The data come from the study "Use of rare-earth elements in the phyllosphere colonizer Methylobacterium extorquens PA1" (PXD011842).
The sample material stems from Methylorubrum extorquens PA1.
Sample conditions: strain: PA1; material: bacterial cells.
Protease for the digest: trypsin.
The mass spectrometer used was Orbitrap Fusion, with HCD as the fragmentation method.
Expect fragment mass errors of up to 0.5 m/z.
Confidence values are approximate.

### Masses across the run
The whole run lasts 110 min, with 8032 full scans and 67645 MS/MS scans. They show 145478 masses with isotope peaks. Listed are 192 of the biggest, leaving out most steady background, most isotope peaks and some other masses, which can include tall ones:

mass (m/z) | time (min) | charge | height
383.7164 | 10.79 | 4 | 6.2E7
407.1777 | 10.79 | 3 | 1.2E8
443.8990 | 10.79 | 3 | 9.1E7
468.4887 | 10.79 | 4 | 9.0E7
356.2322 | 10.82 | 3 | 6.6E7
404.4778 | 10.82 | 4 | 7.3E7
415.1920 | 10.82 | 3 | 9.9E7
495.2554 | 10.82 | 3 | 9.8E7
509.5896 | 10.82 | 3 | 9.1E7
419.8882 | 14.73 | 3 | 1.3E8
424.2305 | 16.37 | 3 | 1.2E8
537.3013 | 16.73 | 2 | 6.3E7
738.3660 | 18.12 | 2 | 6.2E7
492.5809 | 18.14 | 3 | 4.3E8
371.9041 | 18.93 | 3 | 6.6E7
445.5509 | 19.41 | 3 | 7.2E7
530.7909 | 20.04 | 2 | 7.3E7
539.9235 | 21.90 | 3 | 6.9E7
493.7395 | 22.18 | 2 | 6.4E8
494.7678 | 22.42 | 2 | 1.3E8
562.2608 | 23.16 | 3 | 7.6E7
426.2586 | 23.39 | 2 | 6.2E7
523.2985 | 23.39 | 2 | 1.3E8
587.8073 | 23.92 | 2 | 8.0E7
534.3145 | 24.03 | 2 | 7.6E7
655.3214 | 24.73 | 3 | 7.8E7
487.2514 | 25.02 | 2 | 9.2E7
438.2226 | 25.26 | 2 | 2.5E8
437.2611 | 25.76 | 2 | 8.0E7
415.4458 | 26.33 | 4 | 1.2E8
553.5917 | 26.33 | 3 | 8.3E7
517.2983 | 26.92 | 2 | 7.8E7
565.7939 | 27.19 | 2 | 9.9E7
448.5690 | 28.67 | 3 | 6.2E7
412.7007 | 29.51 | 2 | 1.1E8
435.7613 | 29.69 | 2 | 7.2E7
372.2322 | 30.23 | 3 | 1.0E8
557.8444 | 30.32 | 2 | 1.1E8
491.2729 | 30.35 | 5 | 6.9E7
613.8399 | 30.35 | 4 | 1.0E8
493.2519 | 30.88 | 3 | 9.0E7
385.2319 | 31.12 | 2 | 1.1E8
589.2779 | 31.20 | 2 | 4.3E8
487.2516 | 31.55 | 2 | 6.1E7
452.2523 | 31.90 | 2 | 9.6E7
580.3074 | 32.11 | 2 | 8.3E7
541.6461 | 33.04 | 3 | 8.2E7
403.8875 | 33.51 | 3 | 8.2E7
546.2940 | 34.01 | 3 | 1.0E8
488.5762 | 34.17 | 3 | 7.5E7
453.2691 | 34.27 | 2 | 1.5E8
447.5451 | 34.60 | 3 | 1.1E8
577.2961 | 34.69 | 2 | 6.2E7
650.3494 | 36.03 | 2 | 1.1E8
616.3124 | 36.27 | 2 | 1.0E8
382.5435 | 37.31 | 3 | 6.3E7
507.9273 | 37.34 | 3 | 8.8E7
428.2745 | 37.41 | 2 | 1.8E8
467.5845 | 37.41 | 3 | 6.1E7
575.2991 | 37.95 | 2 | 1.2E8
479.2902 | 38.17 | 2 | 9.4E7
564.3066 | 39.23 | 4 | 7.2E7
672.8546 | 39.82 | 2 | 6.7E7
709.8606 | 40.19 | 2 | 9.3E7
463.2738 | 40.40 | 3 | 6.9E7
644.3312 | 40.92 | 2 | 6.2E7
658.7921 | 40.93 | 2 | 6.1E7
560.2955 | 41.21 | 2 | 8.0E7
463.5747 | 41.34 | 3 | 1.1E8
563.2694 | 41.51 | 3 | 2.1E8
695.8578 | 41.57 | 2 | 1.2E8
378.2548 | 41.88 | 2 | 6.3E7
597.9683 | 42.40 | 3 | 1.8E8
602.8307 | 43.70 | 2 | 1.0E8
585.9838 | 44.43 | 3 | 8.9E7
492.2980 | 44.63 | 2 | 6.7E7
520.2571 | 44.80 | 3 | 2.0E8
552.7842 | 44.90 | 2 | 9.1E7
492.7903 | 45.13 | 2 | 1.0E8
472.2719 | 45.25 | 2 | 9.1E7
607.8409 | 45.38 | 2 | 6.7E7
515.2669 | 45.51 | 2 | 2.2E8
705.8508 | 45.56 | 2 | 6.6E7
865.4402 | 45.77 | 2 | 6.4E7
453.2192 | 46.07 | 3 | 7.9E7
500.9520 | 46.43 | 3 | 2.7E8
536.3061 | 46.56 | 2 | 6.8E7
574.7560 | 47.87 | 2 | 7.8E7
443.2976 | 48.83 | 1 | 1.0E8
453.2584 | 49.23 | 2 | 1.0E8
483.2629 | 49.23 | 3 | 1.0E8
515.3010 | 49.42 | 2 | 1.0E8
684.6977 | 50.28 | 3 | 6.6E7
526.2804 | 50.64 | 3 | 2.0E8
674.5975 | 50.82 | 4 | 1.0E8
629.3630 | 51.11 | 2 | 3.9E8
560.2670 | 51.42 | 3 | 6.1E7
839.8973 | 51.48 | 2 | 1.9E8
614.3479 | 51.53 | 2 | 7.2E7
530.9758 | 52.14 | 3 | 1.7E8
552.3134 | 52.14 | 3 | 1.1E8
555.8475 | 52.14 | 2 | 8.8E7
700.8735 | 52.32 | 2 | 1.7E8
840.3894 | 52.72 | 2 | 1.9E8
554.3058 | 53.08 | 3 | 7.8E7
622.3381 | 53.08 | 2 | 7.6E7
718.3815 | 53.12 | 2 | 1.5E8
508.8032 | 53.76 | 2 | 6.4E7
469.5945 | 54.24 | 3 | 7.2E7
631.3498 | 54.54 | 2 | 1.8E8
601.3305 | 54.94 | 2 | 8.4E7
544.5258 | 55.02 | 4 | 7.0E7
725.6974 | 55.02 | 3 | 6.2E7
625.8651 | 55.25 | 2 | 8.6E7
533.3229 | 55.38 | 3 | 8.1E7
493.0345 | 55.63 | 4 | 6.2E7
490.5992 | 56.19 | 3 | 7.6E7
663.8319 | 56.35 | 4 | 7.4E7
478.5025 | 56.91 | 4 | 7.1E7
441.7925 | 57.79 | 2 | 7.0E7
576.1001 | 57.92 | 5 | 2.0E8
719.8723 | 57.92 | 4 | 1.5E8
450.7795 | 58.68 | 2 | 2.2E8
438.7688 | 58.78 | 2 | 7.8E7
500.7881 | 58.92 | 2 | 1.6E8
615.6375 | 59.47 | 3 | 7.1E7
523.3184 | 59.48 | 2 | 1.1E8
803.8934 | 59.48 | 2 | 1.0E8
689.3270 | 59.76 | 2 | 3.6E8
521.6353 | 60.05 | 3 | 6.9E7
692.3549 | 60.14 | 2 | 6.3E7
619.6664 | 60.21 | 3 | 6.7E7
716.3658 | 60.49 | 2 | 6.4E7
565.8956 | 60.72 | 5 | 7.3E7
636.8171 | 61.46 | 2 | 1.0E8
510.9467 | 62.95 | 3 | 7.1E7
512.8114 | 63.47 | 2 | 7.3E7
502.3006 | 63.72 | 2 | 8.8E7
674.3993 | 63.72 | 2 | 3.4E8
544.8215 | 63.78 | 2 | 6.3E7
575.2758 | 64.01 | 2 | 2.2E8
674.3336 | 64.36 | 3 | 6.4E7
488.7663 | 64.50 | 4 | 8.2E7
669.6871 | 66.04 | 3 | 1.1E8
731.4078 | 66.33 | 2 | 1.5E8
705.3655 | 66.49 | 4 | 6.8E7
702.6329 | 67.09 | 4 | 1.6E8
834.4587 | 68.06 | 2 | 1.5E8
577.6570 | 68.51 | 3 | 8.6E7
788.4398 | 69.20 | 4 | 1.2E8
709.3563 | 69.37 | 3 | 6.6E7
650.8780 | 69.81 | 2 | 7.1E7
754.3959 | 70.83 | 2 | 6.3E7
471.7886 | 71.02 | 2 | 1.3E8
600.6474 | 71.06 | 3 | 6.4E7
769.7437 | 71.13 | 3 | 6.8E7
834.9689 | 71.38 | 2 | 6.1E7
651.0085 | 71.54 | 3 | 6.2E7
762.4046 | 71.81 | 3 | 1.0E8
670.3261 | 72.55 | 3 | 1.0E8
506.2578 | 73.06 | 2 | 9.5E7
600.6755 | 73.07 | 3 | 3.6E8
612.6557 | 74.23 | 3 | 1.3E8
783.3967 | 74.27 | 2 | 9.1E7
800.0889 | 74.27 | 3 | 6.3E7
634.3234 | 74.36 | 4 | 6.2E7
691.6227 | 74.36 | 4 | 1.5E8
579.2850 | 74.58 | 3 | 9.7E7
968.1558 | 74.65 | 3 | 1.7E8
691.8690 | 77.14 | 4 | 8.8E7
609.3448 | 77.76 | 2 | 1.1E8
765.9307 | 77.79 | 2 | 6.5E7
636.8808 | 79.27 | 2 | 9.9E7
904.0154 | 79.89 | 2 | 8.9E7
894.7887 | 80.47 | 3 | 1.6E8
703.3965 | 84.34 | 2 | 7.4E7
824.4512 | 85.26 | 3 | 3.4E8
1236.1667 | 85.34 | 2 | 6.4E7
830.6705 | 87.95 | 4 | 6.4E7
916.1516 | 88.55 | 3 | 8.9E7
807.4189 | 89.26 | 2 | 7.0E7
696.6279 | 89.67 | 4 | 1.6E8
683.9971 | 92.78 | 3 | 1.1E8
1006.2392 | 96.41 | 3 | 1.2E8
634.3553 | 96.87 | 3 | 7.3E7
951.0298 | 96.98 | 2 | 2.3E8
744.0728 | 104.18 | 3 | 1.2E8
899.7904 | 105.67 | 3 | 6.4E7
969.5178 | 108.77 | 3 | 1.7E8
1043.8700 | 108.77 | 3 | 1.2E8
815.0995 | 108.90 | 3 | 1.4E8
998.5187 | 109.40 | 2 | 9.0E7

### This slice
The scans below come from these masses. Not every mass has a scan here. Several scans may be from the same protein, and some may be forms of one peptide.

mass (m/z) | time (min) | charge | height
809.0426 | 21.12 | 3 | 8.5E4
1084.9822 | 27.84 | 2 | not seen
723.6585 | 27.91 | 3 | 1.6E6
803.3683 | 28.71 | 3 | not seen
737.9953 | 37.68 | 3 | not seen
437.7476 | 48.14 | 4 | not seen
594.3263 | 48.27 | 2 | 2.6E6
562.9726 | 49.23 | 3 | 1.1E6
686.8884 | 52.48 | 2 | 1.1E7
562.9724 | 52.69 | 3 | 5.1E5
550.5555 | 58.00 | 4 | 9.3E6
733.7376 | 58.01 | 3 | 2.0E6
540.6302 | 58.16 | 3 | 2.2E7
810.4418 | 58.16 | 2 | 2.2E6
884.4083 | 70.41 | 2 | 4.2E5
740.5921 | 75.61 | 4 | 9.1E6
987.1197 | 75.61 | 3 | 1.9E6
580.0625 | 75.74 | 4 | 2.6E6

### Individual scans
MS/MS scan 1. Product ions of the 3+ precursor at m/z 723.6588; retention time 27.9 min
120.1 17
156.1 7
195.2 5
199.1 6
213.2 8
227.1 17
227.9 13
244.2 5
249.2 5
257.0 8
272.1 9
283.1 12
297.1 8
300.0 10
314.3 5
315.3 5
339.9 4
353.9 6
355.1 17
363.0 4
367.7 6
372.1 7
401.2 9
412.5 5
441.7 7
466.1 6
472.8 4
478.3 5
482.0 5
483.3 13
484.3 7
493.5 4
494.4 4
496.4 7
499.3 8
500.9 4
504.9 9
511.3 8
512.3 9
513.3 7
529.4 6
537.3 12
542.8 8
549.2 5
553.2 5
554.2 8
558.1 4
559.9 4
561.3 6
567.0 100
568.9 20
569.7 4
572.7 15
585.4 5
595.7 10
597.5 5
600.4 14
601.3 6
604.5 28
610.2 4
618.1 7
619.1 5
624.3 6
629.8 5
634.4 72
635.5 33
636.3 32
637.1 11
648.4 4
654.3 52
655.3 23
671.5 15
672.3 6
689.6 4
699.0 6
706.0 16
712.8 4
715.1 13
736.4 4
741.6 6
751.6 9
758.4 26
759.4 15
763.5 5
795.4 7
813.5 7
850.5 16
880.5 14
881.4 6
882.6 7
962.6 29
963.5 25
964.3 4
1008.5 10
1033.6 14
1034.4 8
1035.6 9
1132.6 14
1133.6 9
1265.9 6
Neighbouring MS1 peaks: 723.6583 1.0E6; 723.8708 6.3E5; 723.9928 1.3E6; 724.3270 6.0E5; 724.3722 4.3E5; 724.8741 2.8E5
Best candidate: HQTEASPEQQAGFSAAQTSGH 99%
Protein: DUF1244 domain-containing protein (KEC54_15450, A0AAX3W9R0, Methylorubrum extorquens)
Ion assignments: 120.1 -> Imm-F; 156.1 -> y(1); 195.2 -> y(2)-H2O; 213.2 -> y(2); 401.2 -> y(4); 478.3 -> b(4)-H2O; 482.0 -> y(10)++; 496.4 -> b(4); 504.9 -> b(9)++; 511.3 -> y(5)-H2O; 512.3 -> y(5)-NH3; 529.4 -> y(5); 568.9 -> b(10)++; 600.4 -> y(6); 601.3 -> y(6) 13C; 604.5 -> b(11)++; 654.3 -> b(6); 655.3 -> b(6) 13C; 671.5 -> y(7); 672.3 -> y(7) 13C; 751.6 -> b(7); 758.4 -> y(8); 759.4 -> y(8) 13C; 880.5 -> b(8); 881.4 -> b(8) 13C; 962.6 -> y(10); 1008.5 -> b(9); 1033.6 -> y(11); 1034.4 -> y(11) 13C

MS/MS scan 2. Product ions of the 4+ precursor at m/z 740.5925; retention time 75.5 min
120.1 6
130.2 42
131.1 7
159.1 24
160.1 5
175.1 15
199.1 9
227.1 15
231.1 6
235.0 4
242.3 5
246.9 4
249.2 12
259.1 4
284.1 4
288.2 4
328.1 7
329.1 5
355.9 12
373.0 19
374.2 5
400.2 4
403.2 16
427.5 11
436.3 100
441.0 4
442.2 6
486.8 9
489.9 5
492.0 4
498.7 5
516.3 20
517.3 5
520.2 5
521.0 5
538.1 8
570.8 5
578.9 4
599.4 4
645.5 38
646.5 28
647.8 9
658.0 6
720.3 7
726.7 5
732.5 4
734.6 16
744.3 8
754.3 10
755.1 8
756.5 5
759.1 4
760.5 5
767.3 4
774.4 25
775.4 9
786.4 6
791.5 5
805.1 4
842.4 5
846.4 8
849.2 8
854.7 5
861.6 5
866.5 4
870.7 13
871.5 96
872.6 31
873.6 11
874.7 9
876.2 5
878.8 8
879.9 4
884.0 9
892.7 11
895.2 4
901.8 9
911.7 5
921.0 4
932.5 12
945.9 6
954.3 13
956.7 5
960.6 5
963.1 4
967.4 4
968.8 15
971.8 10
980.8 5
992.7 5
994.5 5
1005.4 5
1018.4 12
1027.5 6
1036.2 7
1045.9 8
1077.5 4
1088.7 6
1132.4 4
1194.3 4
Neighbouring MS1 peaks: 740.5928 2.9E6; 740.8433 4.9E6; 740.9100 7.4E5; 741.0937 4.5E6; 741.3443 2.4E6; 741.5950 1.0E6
Best candidate: EFNFPHEYKEYESTWTPEEIVER 99%
Protein: Glycerate dehydrogenase (hprA, A0A1S1P8W2, Methylorubrum extorquens)
Ion assignments: 120.1 -> Imm-F; 159.1 -> Imm-W; 175.1 -> y(1); 249.2 -> a(2); 259.1 -> b(2)-H2O; 403.2 -> y(3); 436.3 -> y(7)++; 486.8 -> y(8)++; 516.3 -> y(4); 517.3 -> y(4) 13C; 645.5 -> y(5); 754.3 -> b(6)-H2O; 774.4 -> y(6); 775.4 -> y(6) 13C; 871.5 -> y(7); 872.6 -> y(7) 13C; 901.8 -> b(14)++; 994.5 -> b(15)++

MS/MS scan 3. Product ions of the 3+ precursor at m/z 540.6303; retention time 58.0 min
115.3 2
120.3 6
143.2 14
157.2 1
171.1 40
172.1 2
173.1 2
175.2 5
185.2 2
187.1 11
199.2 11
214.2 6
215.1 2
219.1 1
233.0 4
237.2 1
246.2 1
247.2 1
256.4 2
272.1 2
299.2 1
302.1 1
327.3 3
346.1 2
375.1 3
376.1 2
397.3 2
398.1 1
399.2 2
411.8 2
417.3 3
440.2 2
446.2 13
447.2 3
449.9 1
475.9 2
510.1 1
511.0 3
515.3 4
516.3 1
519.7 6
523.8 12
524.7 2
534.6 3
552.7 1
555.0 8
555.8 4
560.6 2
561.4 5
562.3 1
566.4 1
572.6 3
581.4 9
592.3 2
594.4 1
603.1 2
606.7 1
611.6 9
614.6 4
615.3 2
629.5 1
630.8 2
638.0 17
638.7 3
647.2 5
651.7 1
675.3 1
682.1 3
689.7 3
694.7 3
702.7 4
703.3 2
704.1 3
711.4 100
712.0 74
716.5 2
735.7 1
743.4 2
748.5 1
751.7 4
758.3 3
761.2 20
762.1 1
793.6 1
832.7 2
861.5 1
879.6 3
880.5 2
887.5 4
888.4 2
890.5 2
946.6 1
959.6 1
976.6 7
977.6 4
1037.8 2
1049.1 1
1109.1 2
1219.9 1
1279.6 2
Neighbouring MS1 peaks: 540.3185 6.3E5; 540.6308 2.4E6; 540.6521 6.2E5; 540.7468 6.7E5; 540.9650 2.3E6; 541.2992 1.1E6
Best candidate: VVFLDRESLDATVR 99%
Protein: Glycerate dehydrogenase (hprA, A0A1S1P8W2, Methylorubrum extorquens)
Ion assignments: 171.1 -> a(2); 175.2 -> y(1); 199.2 -> b(2); 346.1 -> b(3); 446.2 -> y(4) or y(8)++; 523.8 -> y(9)++; 561.4 -> y(5); 562.3 -> y(5) 13C; 581.4 -> y(10)++; 638.0 -> y(11)++; 711.4 -> y(12)++; 761.2 -> y(13)++

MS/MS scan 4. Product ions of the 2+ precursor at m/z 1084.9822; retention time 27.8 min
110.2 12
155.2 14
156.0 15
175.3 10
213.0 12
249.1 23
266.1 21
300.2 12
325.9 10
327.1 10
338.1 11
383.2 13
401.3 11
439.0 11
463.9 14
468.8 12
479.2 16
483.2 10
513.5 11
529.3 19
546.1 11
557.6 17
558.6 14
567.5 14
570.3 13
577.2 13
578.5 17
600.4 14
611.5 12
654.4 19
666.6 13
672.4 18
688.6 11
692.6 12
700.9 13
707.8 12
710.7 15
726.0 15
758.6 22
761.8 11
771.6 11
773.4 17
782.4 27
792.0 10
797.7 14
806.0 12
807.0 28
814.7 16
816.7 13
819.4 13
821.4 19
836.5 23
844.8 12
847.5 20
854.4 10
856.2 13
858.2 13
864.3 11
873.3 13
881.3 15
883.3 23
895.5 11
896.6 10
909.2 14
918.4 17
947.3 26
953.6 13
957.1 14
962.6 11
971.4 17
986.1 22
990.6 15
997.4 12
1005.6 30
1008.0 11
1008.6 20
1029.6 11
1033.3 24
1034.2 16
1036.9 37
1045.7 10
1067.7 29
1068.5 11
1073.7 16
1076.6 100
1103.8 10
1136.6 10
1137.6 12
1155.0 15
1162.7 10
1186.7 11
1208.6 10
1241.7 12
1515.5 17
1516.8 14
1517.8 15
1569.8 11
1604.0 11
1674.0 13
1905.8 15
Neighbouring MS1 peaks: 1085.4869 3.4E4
Same neutral mass as scan 1, at another charge and at about the same time. The peaks in common include that scan's b(9), y(1), y(2), y(4), y(5), y(6), y(10) and y(11).
Best candidate: HQTEASPEQQAGFSAAQTSGH 99%
Protein: DUF1244 domain-containing protein (KEC54_15450, A0AAX3W9R0, Methylorubrum extorquens)
Ion assignments: 156.0 -> y(1); 213.0 -> y(2); 249.1 -> b(2)-NH3; 266.1 -> b(2); 300.2 -> y(3); 383.2 -> y(4)-H2O; 401.3 -> y(4); 479.2 -> b(4)-NH3; 529.3 -> y(5); 567.5 -> b(5); 600.4 -> y(6); 654.4 -> b(6); 758.6 -> y(15)++ or y(8); 962.6 -> y(10); 1008.6 -> b(9); 1033.3 -> y(11); 1034.2 -> y(11) 13C; 1136.6 -> b(10); 1515.5 -> y(15); 1569.8 -> b(15)

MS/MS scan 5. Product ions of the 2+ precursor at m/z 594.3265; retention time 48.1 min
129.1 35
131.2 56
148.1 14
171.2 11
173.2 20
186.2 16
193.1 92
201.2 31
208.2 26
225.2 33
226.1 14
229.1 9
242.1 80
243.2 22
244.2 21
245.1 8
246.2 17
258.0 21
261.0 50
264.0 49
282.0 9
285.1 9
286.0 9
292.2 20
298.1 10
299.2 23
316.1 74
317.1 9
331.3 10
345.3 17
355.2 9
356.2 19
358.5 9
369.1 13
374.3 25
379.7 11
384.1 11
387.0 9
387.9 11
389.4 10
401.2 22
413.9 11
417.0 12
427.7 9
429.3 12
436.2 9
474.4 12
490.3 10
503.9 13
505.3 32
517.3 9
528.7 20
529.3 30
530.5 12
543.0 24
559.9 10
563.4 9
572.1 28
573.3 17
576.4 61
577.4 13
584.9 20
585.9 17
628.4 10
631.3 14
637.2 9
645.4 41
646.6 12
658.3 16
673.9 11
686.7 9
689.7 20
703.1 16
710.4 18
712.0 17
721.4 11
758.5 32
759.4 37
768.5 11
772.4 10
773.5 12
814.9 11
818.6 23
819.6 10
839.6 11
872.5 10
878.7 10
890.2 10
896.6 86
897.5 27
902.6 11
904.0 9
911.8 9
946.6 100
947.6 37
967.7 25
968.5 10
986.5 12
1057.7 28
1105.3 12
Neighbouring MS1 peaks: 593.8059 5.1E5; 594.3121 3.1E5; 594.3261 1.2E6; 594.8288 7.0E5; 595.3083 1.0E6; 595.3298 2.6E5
Best candidate: LQGAEIAMINK 99%
Protein: Glycerate dehydrogenase (hprA, A0A1S1P8W2, Methylorubrum extorquens)
Ion assignments: 129.1 -> y(1)-H2O; 225.2 -> b(2)-NH3; 242.1 -> b(2); 261.0 -> y(2); 299.2 -> b(3); 356.2 -> y(3)-H2O; 374.3 -> y(3); 505.3 -> y(4); 576.4 -> y(5); 577.4 -> y(5) 13C; 818.6 -> y(7); 819.6 -> y(7) 13C; 946.6 -> y(9); 947.6 -> y(9) 13C

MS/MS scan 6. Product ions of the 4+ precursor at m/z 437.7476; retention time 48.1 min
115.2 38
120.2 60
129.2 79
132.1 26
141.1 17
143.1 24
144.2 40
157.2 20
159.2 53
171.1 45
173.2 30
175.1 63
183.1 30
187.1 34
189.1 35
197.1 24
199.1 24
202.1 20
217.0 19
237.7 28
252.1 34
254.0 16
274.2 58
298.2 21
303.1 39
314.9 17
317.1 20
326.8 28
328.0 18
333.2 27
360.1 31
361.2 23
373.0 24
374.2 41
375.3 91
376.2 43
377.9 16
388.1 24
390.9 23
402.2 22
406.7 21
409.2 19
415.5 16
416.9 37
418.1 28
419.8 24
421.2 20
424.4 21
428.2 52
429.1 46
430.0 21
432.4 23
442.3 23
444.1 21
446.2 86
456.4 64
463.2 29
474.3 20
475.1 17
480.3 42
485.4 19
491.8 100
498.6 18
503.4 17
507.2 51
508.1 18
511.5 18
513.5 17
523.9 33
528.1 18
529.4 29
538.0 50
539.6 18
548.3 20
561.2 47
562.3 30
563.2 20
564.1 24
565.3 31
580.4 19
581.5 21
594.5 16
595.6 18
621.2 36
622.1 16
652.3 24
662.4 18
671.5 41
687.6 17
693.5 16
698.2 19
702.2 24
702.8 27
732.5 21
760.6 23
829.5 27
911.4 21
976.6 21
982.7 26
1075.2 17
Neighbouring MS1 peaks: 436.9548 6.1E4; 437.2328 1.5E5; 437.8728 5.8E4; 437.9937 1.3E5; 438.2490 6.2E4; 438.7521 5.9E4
Against scan 3, this peptide measures about 128.09 Da heavier. Recurring here: scan 3's y(1), y(5), y(9)++ and y(10)++. Moved by the same mass: that scan's b(3) to 474.3 (b(4) here).
Best candidate: KVVFLDRESLDATVR 99%
Protein: Glycerate dehydrogenase (hprA, A0A1S1P8W2, Methylorubrum extorquens)
Ion assignments: 120.2 -> Imm-F; 175.1 -> y(1); 237.7 -> b(4)++; 274.2 -> y(2); 375.3 -> y(3); 446.2 -> y(4); 474.3 -> b(4); 523.9 -> y(9)++; 538.0 -> b(9)++; 561.2 -> y(5); 581.5 -> y(10)++; 594.5 -> b(10)++; 687.6 -> b(12)++

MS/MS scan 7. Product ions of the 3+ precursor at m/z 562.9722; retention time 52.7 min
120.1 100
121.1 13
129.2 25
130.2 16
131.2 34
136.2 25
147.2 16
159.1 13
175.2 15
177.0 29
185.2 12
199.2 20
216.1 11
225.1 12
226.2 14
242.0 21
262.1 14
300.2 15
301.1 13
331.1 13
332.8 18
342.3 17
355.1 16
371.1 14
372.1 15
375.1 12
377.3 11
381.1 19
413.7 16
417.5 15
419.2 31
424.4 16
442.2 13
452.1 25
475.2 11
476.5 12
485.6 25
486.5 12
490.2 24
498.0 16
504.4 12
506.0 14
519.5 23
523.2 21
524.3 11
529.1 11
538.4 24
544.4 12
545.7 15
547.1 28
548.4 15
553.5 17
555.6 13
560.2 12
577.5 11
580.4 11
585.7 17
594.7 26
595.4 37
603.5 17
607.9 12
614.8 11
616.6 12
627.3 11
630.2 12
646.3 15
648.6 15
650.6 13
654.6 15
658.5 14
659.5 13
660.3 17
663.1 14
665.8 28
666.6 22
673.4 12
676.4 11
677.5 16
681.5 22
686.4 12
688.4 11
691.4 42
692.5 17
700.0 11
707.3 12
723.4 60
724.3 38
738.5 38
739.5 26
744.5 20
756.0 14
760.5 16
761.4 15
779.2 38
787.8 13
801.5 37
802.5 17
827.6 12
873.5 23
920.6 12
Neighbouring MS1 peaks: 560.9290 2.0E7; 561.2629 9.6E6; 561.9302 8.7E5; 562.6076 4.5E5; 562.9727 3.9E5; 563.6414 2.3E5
Compared with scan 5, this peptide measures about 499.26 Da heavier. Recurring here: that scan's b(2). Moved by the same mass: that scan's y(2) to 760.5 (y(6) here), y(3) to 873.5 (y(7) here).
Best candidate: LQGAEIAMINKVPM(ox)R 98%
Protein: Glycerate dehydrogenase (hprA, A0A1S1P8W2, Methylorubrum extorquens)
Ion assignments: 175.2 -> y(1); 242.0 -> b(2); 419.2 -> y(3); 538.4 -> y(9)++; 646.3 -> y(5); 723.4 -> y(13)++; 760.5 -> y(6); 873.5 -> y(7)

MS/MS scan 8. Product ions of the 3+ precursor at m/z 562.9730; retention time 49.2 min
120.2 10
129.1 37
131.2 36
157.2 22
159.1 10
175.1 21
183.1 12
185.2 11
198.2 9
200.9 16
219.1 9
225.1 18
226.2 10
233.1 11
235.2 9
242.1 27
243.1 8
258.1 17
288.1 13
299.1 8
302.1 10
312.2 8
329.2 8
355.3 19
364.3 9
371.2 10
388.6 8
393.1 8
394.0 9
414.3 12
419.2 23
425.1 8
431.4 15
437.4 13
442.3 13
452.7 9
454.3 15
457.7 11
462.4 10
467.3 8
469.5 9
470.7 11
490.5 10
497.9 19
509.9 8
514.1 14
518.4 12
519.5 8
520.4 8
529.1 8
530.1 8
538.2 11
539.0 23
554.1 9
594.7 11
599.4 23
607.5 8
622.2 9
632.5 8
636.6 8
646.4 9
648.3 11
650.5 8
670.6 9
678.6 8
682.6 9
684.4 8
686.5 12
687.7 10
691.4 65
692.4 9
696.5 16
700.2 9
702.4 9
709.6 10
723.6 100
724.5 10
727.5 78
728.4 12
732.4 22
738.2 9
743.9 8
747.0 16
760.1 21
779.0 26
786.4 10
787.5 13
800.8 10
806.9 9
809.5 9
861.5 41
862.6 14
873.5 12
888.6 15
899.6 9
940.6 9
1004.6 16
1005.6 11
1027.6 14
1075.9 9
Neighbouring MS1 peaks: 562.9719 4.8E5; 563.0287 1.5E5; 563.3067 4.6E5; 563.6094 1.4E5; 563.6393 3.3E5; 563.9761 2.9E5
Same precursor as scan 7, but 3 min earlier. Recurring here: that scan's b(2), y(1), y(3), y(5), y(7) and y(13)++.
Best candidate: LQGAEIAMINKVPM(ox)R 99%
Protein: Glycerate dehydrogenase (hprA, A0A1S1P8W2, Methylorubrum extorquens)
Ion assignments: 175.1 -> y(1); 225.1 -> b(2)-NH3; 242.1 -> b(2); 299.1 -> b(3); 419.2 -> y(3); 437.4 -> y(7)++; 518.4 -> y(4); 646.4 -> y(5); 723.6 -> y(13)++; 787.5 -> y(14)++; 873.5 -> y(7); 1004.6 -> y(8); 1005.6 -> y(8) 13C

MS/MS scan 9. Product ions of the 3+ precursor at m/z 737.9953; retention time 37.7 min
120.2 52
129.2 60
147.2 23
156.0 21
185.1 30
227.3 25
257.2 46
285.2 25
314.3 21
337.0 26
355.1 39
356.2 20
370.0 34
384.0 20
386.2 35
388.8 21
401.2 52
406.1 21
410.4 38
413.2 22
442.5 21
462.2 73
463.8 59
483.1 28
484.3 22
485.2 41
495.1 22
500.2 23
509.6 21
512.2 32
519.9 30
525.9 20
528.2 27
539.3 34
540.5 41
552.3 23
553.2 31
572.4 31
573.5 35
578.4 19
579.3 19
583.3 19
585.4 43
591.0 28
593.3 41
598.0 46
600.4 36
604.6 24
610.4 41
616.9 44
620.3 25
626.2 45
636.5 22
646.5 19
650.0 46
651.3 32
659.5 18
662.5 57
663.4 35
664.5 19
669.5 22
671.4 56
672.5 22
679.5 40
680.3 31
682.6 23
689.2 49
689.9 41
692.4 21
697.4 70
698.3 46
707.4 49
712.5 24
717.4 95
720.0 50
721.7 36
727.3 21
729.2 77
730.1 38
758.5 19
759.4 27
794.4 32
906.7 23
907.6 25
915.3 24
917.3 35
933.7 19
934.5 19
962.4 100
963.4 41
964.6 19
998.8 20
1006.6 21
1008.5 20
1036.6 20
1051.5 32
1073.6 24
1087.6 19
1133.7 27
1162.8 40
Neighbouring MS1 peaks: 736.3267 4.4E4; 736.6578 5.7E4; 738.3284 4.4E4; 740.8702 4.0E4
Against scan 1, the neutral mass is about 43.01 Da heavier. The peaks in common include that scan's y(4), y(6), y(7) and y(10). Moved by the same mass, divided by the ion's charge: that scan's b(4) to 539.3, b(6) to 697.4, b(7) to 794.4, b(9) to 1051.5, b(11)++ to 626.2.
Best candidate: (carb)-HQTEASPEQQAGFSAAQTSGH 85%
Protein: DUF1244 domain-containing protein (KEC54_15450, A0AAX3W9R0, Methylorubrum extorquens)
Ion assignments: 120.2 -> Imm-F; 401.2 -> y(4); 462.2 -> b(8)++; 539.3 -> b(4); 583.3 -> y(6)-NH3; 600.4 -> y(6); 610.4 -> b(5); 626.2 -> b(11)++; 636.5 -> y(13)-H2O++; 671.4 -> y(7); 672.5 -> y(7) 13C; 697.4 -> b(6); 758.5 -> y(15)++ or y(8); 794.4 -> b(7); 906.7 -> b(17)++; 962.4 -> y(10); 963.4 -> y(10) 13C; 1051.5 -> b(9)

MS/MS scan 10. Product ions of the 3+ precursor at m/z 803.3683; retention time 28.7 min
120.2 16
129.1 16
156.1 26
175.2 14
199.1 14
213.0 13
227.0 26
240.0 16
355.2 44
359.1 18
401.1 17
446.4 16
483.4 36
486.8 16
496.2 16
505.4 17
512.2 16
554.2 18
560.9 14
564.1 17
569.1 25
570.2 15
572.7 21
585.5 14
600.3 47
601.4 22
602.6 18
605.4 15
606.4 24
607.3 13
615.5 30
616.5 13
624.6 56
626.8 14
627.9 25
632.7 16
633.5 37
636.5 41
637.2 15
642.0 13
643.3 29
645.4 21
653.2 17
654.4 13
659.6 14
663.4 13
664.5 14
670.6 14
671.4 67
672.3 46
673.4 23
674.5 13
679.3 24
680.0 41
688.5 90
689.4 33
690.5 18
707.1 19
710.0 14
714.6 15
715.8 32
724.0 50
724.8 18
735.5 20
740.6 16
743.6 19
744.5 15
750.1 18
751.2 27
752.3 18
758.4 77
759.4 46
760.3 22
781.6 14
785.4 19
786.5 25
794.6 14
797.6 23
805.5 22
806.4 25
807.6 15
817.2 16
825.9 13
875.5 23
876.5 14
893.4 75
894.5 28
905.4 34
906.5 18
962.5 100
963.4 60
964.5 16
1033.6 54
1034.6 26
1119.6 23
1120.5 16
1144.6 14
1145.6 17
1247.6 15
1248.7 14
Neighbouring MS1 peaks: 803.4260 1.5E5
Compared with scan 1, the neutral mass is about 239.13 Da heavier. Shared peaks include that scan's y(1), y(2), y(4), y(6), y(7), y(8), y(10) and y(11). Shifted by that mass, divided by the ion's charge: that scan's b(4) to 735.5 (b(6) here), b(6) to 893.4 (b(8) here), b(8) to 1119.6 (b(10) here), b(9) to 1247.6 (b(11) here), b(9)++ to 624.6 (b(11)++ here).
Best candidate: (pyro)-QKHQTEASPEQQAGFSAAQTSGH 99%
Protein: DUF1244 domain-containing protein (KEC54_15450, A0AAX3W9R0, Methylorubrum extorquens)
Ion assignments: 120.2 -> Imm-F; 156.1 -> y(1); 213.0 -> y(2); 401.1 -> y(4); 505.4 -> b(4); 512.2 -> y(5)-NH3; 600.3 -> y(6); 601.4 -> y(6) 13C; 606.4 -> b(5); 607.3 -> b(5) 13C; 615.5 -> b(11)-H2O++; 624.6 -> b(11)++; 645.4 -> y(13)++; 671.4 -> y(7); 688.5 -> b(12)++; 710.0 -> y(14)++; 724.0 -> b(13)++ or y(21)+++; 735.5 -> b(6); 743.6 -> b(14)-H2O++; 758.4 -> y(8); 759.4 -> y(8) 13C; 797.6 -> precursor-H2O+++; 806.4 -> b(7); 807.6 -> b(7) 13C; 825.9 -> b(15)++; 893.4 -> b(8); 894.5 -> b(8) 13C; 905.4 -> y(9); 906.5 -> y(9) 13C; 962.5 -> y(10); 963.4 -> y(10) 13C; 1033.6 -> y(11); 1034.6 -> y(11) 13C; 1119.6 -> b(10); 1120.5 -> b(10) 13C; 1247.6 -> b(11); 1248.7 -> b(11) 13C

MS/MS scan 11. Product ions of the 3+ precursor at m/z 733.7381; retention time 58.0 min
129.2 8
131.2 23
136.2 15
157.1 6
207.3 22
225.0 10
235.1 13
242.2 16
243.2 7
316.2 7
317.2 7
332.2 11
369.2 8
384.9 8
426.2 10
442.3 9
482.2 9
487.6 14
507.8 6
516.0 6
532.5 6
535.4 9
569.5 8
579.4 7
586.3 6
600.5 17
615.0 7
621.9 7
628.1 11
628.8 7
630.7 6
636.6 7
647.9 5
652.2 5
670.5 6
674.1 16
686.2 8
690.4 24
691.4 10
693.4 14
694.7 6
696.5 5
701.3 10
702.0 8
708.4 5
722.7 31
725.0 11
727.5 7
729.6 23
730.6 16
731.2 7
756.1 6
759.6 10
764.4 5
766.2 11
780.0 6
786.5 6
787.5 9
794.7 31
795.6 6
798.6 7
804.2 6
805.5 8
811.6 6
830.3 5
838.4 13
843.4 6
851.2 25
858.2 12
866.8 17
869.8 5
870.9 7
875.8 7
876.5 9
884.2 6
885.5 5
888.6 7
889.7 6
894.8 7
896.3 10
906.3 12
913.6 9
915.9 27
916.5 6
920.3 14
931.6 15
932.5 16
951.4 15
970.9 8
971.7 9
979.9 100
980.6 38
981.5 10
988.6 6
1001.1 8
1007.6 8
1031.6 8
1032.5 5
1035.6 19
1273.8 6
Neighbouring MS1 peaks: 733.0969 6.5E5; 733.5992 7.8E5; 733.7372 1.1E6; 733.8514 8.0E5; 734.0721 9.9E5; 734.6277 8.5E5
Compared with scan 8, the neutral mass is about 512.30 Da heavier. Shifted by that mass, divided by the ion's charge: scan 8's y(3) to 931.6 (y(8) here), y(7)++ to 693.4 (y(12)++ here), y(13)++ to 979.9 (y(18)++ here).
Best candidate: LQGAEIAMINKVPMRADTLK 99%
Protein: Glycerate dehydrogenase (hprA, A0A1S1P8W2, Methylorubrum extorquens)
Ion assignments: 129.2 -> y(1)-H2O; 242.2 -> b(2) or y(2)-H2O; 482.2 -> b(5)-NH3; 516.0 -> y(9)++; 693.4 -> y(12)++; 794.7 -> y(14)++; 851.2 -> y(15)++; 915.9 -> y(16)++; 920.3 -> b(17)++; 931.6 -> y(8); 951.4 -> y(17)++; 979.9 -> y(18)++

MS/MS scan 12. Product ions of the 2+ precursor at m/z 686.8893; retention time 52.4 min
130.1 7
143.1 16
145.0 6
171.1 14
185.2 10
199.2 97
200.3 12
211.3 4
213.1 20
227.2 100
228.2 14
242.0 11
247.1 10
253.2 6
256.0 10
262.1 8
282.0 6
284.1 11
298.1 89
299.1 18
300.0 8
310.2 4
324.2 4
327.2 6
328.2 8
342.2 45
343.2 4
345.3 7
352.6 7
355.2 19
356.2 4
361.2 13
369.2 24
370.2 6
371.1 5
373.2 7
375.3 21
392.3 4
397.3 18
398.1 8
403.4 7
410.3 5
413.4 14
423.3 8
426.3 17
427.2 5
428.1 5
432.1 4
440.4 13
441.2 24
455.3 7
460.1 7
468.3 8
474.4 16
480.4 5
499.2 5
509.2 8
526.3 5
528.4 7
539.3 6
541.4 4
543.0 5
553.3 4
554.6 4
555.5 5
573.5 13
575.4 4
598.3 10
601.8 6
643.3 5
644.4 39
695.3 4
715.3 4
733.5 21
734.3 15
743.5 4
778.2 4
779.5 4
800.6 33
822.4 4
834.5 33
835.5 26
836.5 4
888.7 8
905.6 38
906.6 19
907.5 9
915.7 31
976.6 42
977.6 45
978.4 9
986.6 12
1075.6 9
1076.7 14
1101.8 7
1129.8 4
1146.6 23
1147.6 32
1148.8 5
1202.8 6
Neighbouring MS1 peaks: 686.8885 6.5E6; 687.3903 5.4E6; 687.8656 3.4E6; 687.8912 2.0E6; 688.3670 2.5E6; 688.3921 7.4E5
Best candidate: LIAVAATGTDVVDK 99%
Protein: Glycerate dehydrogenase (hprA, A0A1S1P8W2, Methylorubrum extorquens)
Ion assignments: 130.1 -> y(1)-NH3; 199.2 -> a(2); 227.2 -> b(2); 262.1 -> y(2); 298.1 -> b(3); 361.2 -> y(3); 369.2 -> a(4); 397.3 -> b(4); 440.4 -> a(5); 460.1 -> y(4); 468.3 -> b(5); 539.3 -> b(6); 575.4 -> y(5); 715.3 -> y(7)-H2O; 733.5 -> y(7); 834.5 -> y(8); 905.6 -> y(9); 906.6 -> y(9) 13C; 976.6 -> y(10); 1075.6 -> y(11); 1146.6 -> y(12)

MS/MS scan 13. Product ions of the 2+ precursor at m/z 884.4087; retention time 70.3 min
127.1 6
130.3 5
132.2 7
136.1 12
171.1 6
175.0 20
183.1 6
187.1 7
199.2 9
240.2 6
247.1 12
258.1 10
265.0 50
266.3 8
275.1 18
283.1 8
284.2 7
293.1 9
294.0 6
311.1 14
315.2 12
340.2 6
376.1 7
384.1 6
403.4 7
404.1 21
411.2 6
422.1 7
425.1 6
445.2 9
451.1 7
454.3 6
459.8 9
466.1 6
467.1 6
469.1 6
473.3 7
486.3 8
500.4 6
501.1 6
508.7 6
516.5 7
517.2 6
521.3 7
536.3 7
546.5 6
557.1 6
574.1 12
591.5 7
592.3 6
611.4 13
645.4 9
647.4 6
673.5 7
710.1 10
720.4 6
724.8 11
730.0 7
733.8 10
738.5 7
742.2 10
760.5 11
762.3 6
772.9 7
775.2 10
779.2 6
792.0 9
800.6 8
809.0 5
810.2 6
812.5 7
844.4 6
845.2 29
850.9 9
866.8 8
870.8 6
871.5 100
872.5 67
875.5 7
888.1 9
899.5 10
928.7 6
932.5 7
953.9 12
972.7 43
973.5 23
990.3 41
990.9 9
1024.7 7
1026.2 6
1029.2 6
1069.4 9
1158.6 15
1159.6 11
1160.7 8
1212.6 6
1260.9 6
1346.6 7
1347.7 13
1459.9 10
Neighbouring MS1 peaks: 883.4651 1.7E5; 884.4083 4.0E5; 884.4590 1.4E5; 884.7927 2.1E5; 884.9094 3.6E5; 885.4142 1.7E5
Relative to scan 2, this peptide measures about 1191.54 Da lighter. Recurring here: scan 2's y(1), y(3), y(4), y(5) and y(7).
Best candidate: EYESTWTPEEIVER 99%
Protein: Glycerate dehydrogenase (hprA, A0A1S1P8W2, Methylorubrum extorquens)
Ion assignments: 136.1 -> Imm-Y; 175.0 -> y(1); 265.0 -> a(2); 275.1 -> b(2)-H2O; 293.1 -> b(2); 403.4 -> y(3); 404.1 -> b(3)-H2O; 422.1 -> b(3); 516.5 -> y(4); 645.4 -> y(5); 738.5 -> y(12)++; 871.5 -> y(7); 872.5 -> y(7) 13C; 875.5 -> precursor-H2O++; 972.7 -> y(8); 973.5 -> y(8) 13C; 1158.6 -> y(9); 1159.6 -> y(9) 13C; 1346.6 -> y(11); 1347.7 -> b(11)-H2O

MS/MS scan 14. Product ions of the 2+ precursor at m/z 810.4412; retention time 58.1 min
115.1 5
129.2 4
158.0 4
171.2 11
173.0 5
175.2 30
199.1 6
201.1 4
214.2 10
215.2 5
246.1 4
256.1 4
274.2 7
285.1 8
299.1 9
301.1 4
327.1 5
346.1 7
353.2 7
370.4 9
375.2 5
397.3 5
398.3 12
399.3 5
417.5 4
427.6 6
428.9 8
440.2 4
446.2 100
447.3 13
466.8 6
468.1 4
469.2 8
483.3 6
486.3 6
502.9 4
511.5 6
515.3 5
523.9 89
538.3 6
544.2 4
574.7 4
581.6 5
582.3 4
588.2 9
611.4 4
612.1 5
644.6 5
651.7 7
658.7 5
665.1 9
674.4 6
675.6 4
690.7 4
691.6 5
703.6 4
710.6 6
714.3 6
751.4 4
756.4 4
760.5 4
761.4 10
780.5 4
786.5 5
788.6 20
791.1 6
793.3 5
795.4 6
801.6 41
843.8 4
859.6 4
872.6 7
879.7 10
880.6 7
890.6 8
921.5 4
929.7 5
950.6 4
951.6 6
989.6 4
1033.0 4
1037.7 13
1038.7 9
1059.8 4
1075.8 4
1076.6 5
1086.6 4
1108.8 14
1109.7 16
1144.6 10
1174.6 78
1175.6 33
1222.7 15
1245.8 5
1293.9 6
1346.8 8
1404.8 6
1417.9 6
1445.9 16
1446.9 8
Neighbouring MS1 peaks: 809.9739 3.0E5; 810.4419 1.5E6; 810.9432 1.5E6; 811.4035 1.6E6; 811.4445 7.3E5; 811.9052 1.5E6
The same neutral mass as scan 3, at another charge and at about the same time. The peaks in common include scan 3's b(2), b(3), y(1) and y(9)++.
Best candidate: VVFLDRESLDATVR 99%
Protein: Glycerate dehydrogenase (hprA, A0A1S1P8W2, Methylorubrum extorquens)
Ion assignments: 171.2 -> a(2); 175.2 -> y(1); 199.1 -> b(2); 274.2 -> y(2); 346.1 -> b(3); 375.2 -> y(3); 446.2 -> y(4); 447.3 -> y(4) 13C; 523.9 -> y(9)++; 544.2 -> y(5)-NH3; 674.4 -> y(6); 761.4 -> y(7); 801.6 -> precursor-H2O++; 859.6 -> b(7); 872.6 -> y(8)-H2O; 890.6 -> y(8); 1059.8 -> b(9); 1144.6 -> y(10)-NH3; 1174.6 -> b(10); 1175.6 -> b(10) 13C; 1245.8 -> b(11); 1346.8 -> b(12); 1404.8 -> y(12)-NH3; 1445.9 -> b(13); 1446.9 -> b(13) 13C

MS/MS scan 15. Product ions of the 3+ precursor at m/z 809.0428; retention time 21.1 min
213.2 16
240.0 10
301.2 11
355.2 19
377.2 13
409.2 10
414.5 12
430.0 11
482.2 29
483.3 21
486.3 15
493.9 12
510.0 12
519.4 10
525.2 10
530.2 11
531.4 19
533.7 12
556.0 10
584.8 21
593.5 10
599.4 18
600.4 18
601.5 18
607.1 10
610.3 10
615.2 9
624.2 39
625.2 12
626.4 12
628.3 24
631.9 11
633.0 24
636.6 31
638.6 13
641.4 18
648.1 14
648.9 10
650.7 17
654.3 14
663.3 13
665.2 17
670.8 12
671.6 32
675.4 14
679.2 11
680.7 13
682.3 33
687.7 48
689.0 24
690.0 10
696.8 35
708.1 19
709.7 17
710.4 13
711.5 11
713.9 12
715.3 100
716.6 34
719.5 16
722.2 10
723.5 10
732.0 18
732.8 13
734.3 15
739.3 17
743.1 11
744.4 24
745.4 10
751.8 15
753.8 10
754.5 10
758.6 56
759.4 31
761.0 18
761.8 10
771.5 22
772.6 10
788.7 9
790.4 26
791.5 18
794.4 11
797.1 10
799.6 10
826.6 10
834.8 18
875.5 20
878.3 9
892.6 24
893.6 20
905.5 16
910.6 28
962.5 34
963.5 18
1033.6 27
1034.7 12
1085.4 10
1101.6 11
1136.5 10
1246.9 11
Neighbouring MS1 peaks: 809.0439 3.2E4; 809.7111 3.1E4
Relative to scan 10, the neutral mass is about 17.02 Da heavier. The peaks in common include scan 10's y(2), y(6), y(7), y(9), y(10) and y(11). Shifted by that mass, divided by the ion's charge: that scan's b(8) to 910.6, b(11)++ to 633.0, b(12)++ to 696.8, b(15)++ to 834.8.
Best candidate: QKHQTEASPEQQAGFSAAQTSGH 99%
Protein: DUF1244 domain-containing protein (KEC54_15450, A0AAX3W9R0, Methylorubrum extorquens)
Ion assignments: 213.2 -> y(2); 600.4 -> y(6); 624.2 -> b(11)-H2O++; 633.0 -> b(11)++; 636.6 -> y(13)-H2O++; 671.6 -> y(7); 696.8 -> b(12)++; 758.6 -> y(8) or y(15)++; 761.0 -> b(14)++; 834.8 -> b(15)++; 878.3 -> b(16)++; 892.6 -> b(8)-H2O; 905.5 -> y(9); 910.6 -> b(8); 962.5 -> y(10); 963.5 -> y(10) 13C; 1033.6 -> y(11); 1034.7 -> y(11) 13C; 1085.4 -> y(21)++

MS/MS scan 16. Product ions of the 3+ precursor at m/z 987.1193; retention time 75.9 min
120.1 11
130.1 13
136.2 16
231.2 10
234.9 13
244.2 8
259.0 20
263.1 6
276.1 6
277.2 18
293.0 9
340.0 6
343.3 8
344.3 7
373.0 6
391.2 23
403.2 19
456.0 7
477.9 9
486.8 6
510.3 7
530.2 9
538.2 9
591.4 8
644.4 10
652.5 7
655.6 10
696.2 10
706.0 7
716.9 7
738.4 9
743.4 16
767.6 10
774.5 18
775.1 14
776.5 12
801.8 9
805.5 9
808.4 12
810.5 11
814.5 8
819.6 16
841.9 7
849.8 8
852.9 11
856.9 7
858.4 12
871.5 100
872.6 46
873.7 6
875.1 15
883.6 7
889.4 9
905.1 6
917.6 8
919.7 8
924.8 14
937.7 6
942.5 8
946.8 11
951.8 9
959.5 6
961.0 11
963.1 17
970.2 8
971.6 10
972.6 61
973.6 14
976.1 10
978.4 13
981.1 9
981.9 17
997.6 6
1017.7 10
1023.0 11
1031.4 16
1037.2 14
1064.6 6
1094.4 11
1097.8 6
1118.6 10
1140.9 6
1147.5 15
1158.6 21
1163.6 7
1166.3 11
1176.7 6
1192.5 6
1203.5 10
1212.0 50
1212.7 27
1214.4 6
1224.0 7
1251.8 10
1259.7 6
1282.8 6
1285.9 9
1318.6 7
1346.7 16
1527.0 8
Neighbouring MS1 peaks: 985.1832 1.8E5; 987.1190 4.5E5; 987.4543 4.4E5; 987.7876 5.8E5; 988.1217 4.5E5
Same neutral mass as scan 2, in a different charge state and at about the same time. Shared peaks include scan 2's y(3), y(6), y(7) and y(8)++.
Best candidate: EFNFPHEYKEYESTWTPEEIVER 99%
Protein: Glycerate dehydrogenase (hprA, A0A1S1P8W2, Methylorubrum extorquens)
Ion assignments: 120.1 -> Imm-F; 136.2 -> Imm-Y; 277.2 -> b(2); 391.2 -> b(3); 403.2 -> y(3); 486.8 -> y(8)++; 510.3 -> a(4); 538.2 -> b(4); 738.4 -> y(12)++; 774.5 -> y(6); 808.4 -> y(19)+++; 841.9 -> b(13)-H2O++; 871.5 -> y(7); 872.6 -> y(7) 13C; 972.6 -> y(8); 973.6 -> y(8) 13C; 1064.6 -> b(8); 1158.6 -> y(9); 1192.5 -> b(9); 1212.0 -> y(19)++; 1259.7 -> y(10); 1346.7 -> y(11)

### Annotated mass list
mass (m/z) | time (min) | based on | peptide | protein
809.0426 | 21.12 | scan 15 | QKHQTEASPEQQAGFSAAQTSGH | DUF1244 domain-containing protein (A0AAX3W9R0)
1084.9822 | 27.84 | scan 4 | HQTEASPEQQAGFSAAQTSGH | DUF1244 domain-containing protein (A0AAX3W9R0)
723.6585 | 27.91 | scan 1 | HQTEASPEQQAGFSAAQTSGH | DUF1244 domain-containing protein (A0AAX3W9R0)
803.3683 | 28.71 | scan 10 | (pyro)-QKHQTEASPEQQAGFSAAQTSGH | DUF1244 domain-containing protein (A0AAX3W9R0)
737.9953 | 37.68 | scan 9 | (carb)-HQTEASPEQQAGFSAAQTSGH | DUF1244 domain-containing protein (A0AAX3W9R0)
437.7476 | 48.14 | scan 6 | KVVFLDRESLDATVR | hprA
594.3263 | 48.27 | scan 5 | LQGAEIAMINK | hprA
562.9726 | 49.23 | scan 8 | LQGAEIAMINKVPM(ox)R | hprA
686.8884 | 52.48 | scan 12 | LIAVAATGTDVVDK | hprA
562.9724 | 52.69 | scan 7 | LQGAEIAMINKVPM(ox)R | hprA
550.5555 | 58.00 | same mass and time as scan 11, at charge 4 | LQGAEIAMINKVPMRADTLK | hprA
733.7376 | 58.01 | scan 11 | LQGAEIAMINKVPMRADTLK | hprA
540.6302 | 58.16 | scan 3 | VVFLDRESLDATVR | hprA
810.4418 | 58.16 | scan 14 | VVFLDRESLDATVR | hprA
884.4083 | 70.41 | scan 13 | EYESTWTPEEIVER | hprA
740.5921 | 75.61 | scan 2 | EFNFPHEYKEYESTWTPEEIVER | hprA
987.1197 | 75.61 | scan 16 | EFNFPHEYKEYESTWTPEEIVER | hprA
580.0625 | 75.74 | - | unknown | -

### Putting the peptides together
- Scans 1, 4, 9, 10 and 15: 2 peptides of DUF1244 domain-containing protein (KEC54_15450, A0AAX3W9R0, Methylorubrum extorquens). These scans cover residues 84-106 of its 106 residues.
- Scans 2, 3, 5, 6, 7, 8, 11, 12, 13, 14 and 16: 8 peptides of Glycerate dehydrogenase (hprA, A0A1S1P8W2, Methylorubrum extorquens). These scans cover residues 4-61 and 68-81 of its 314 residues.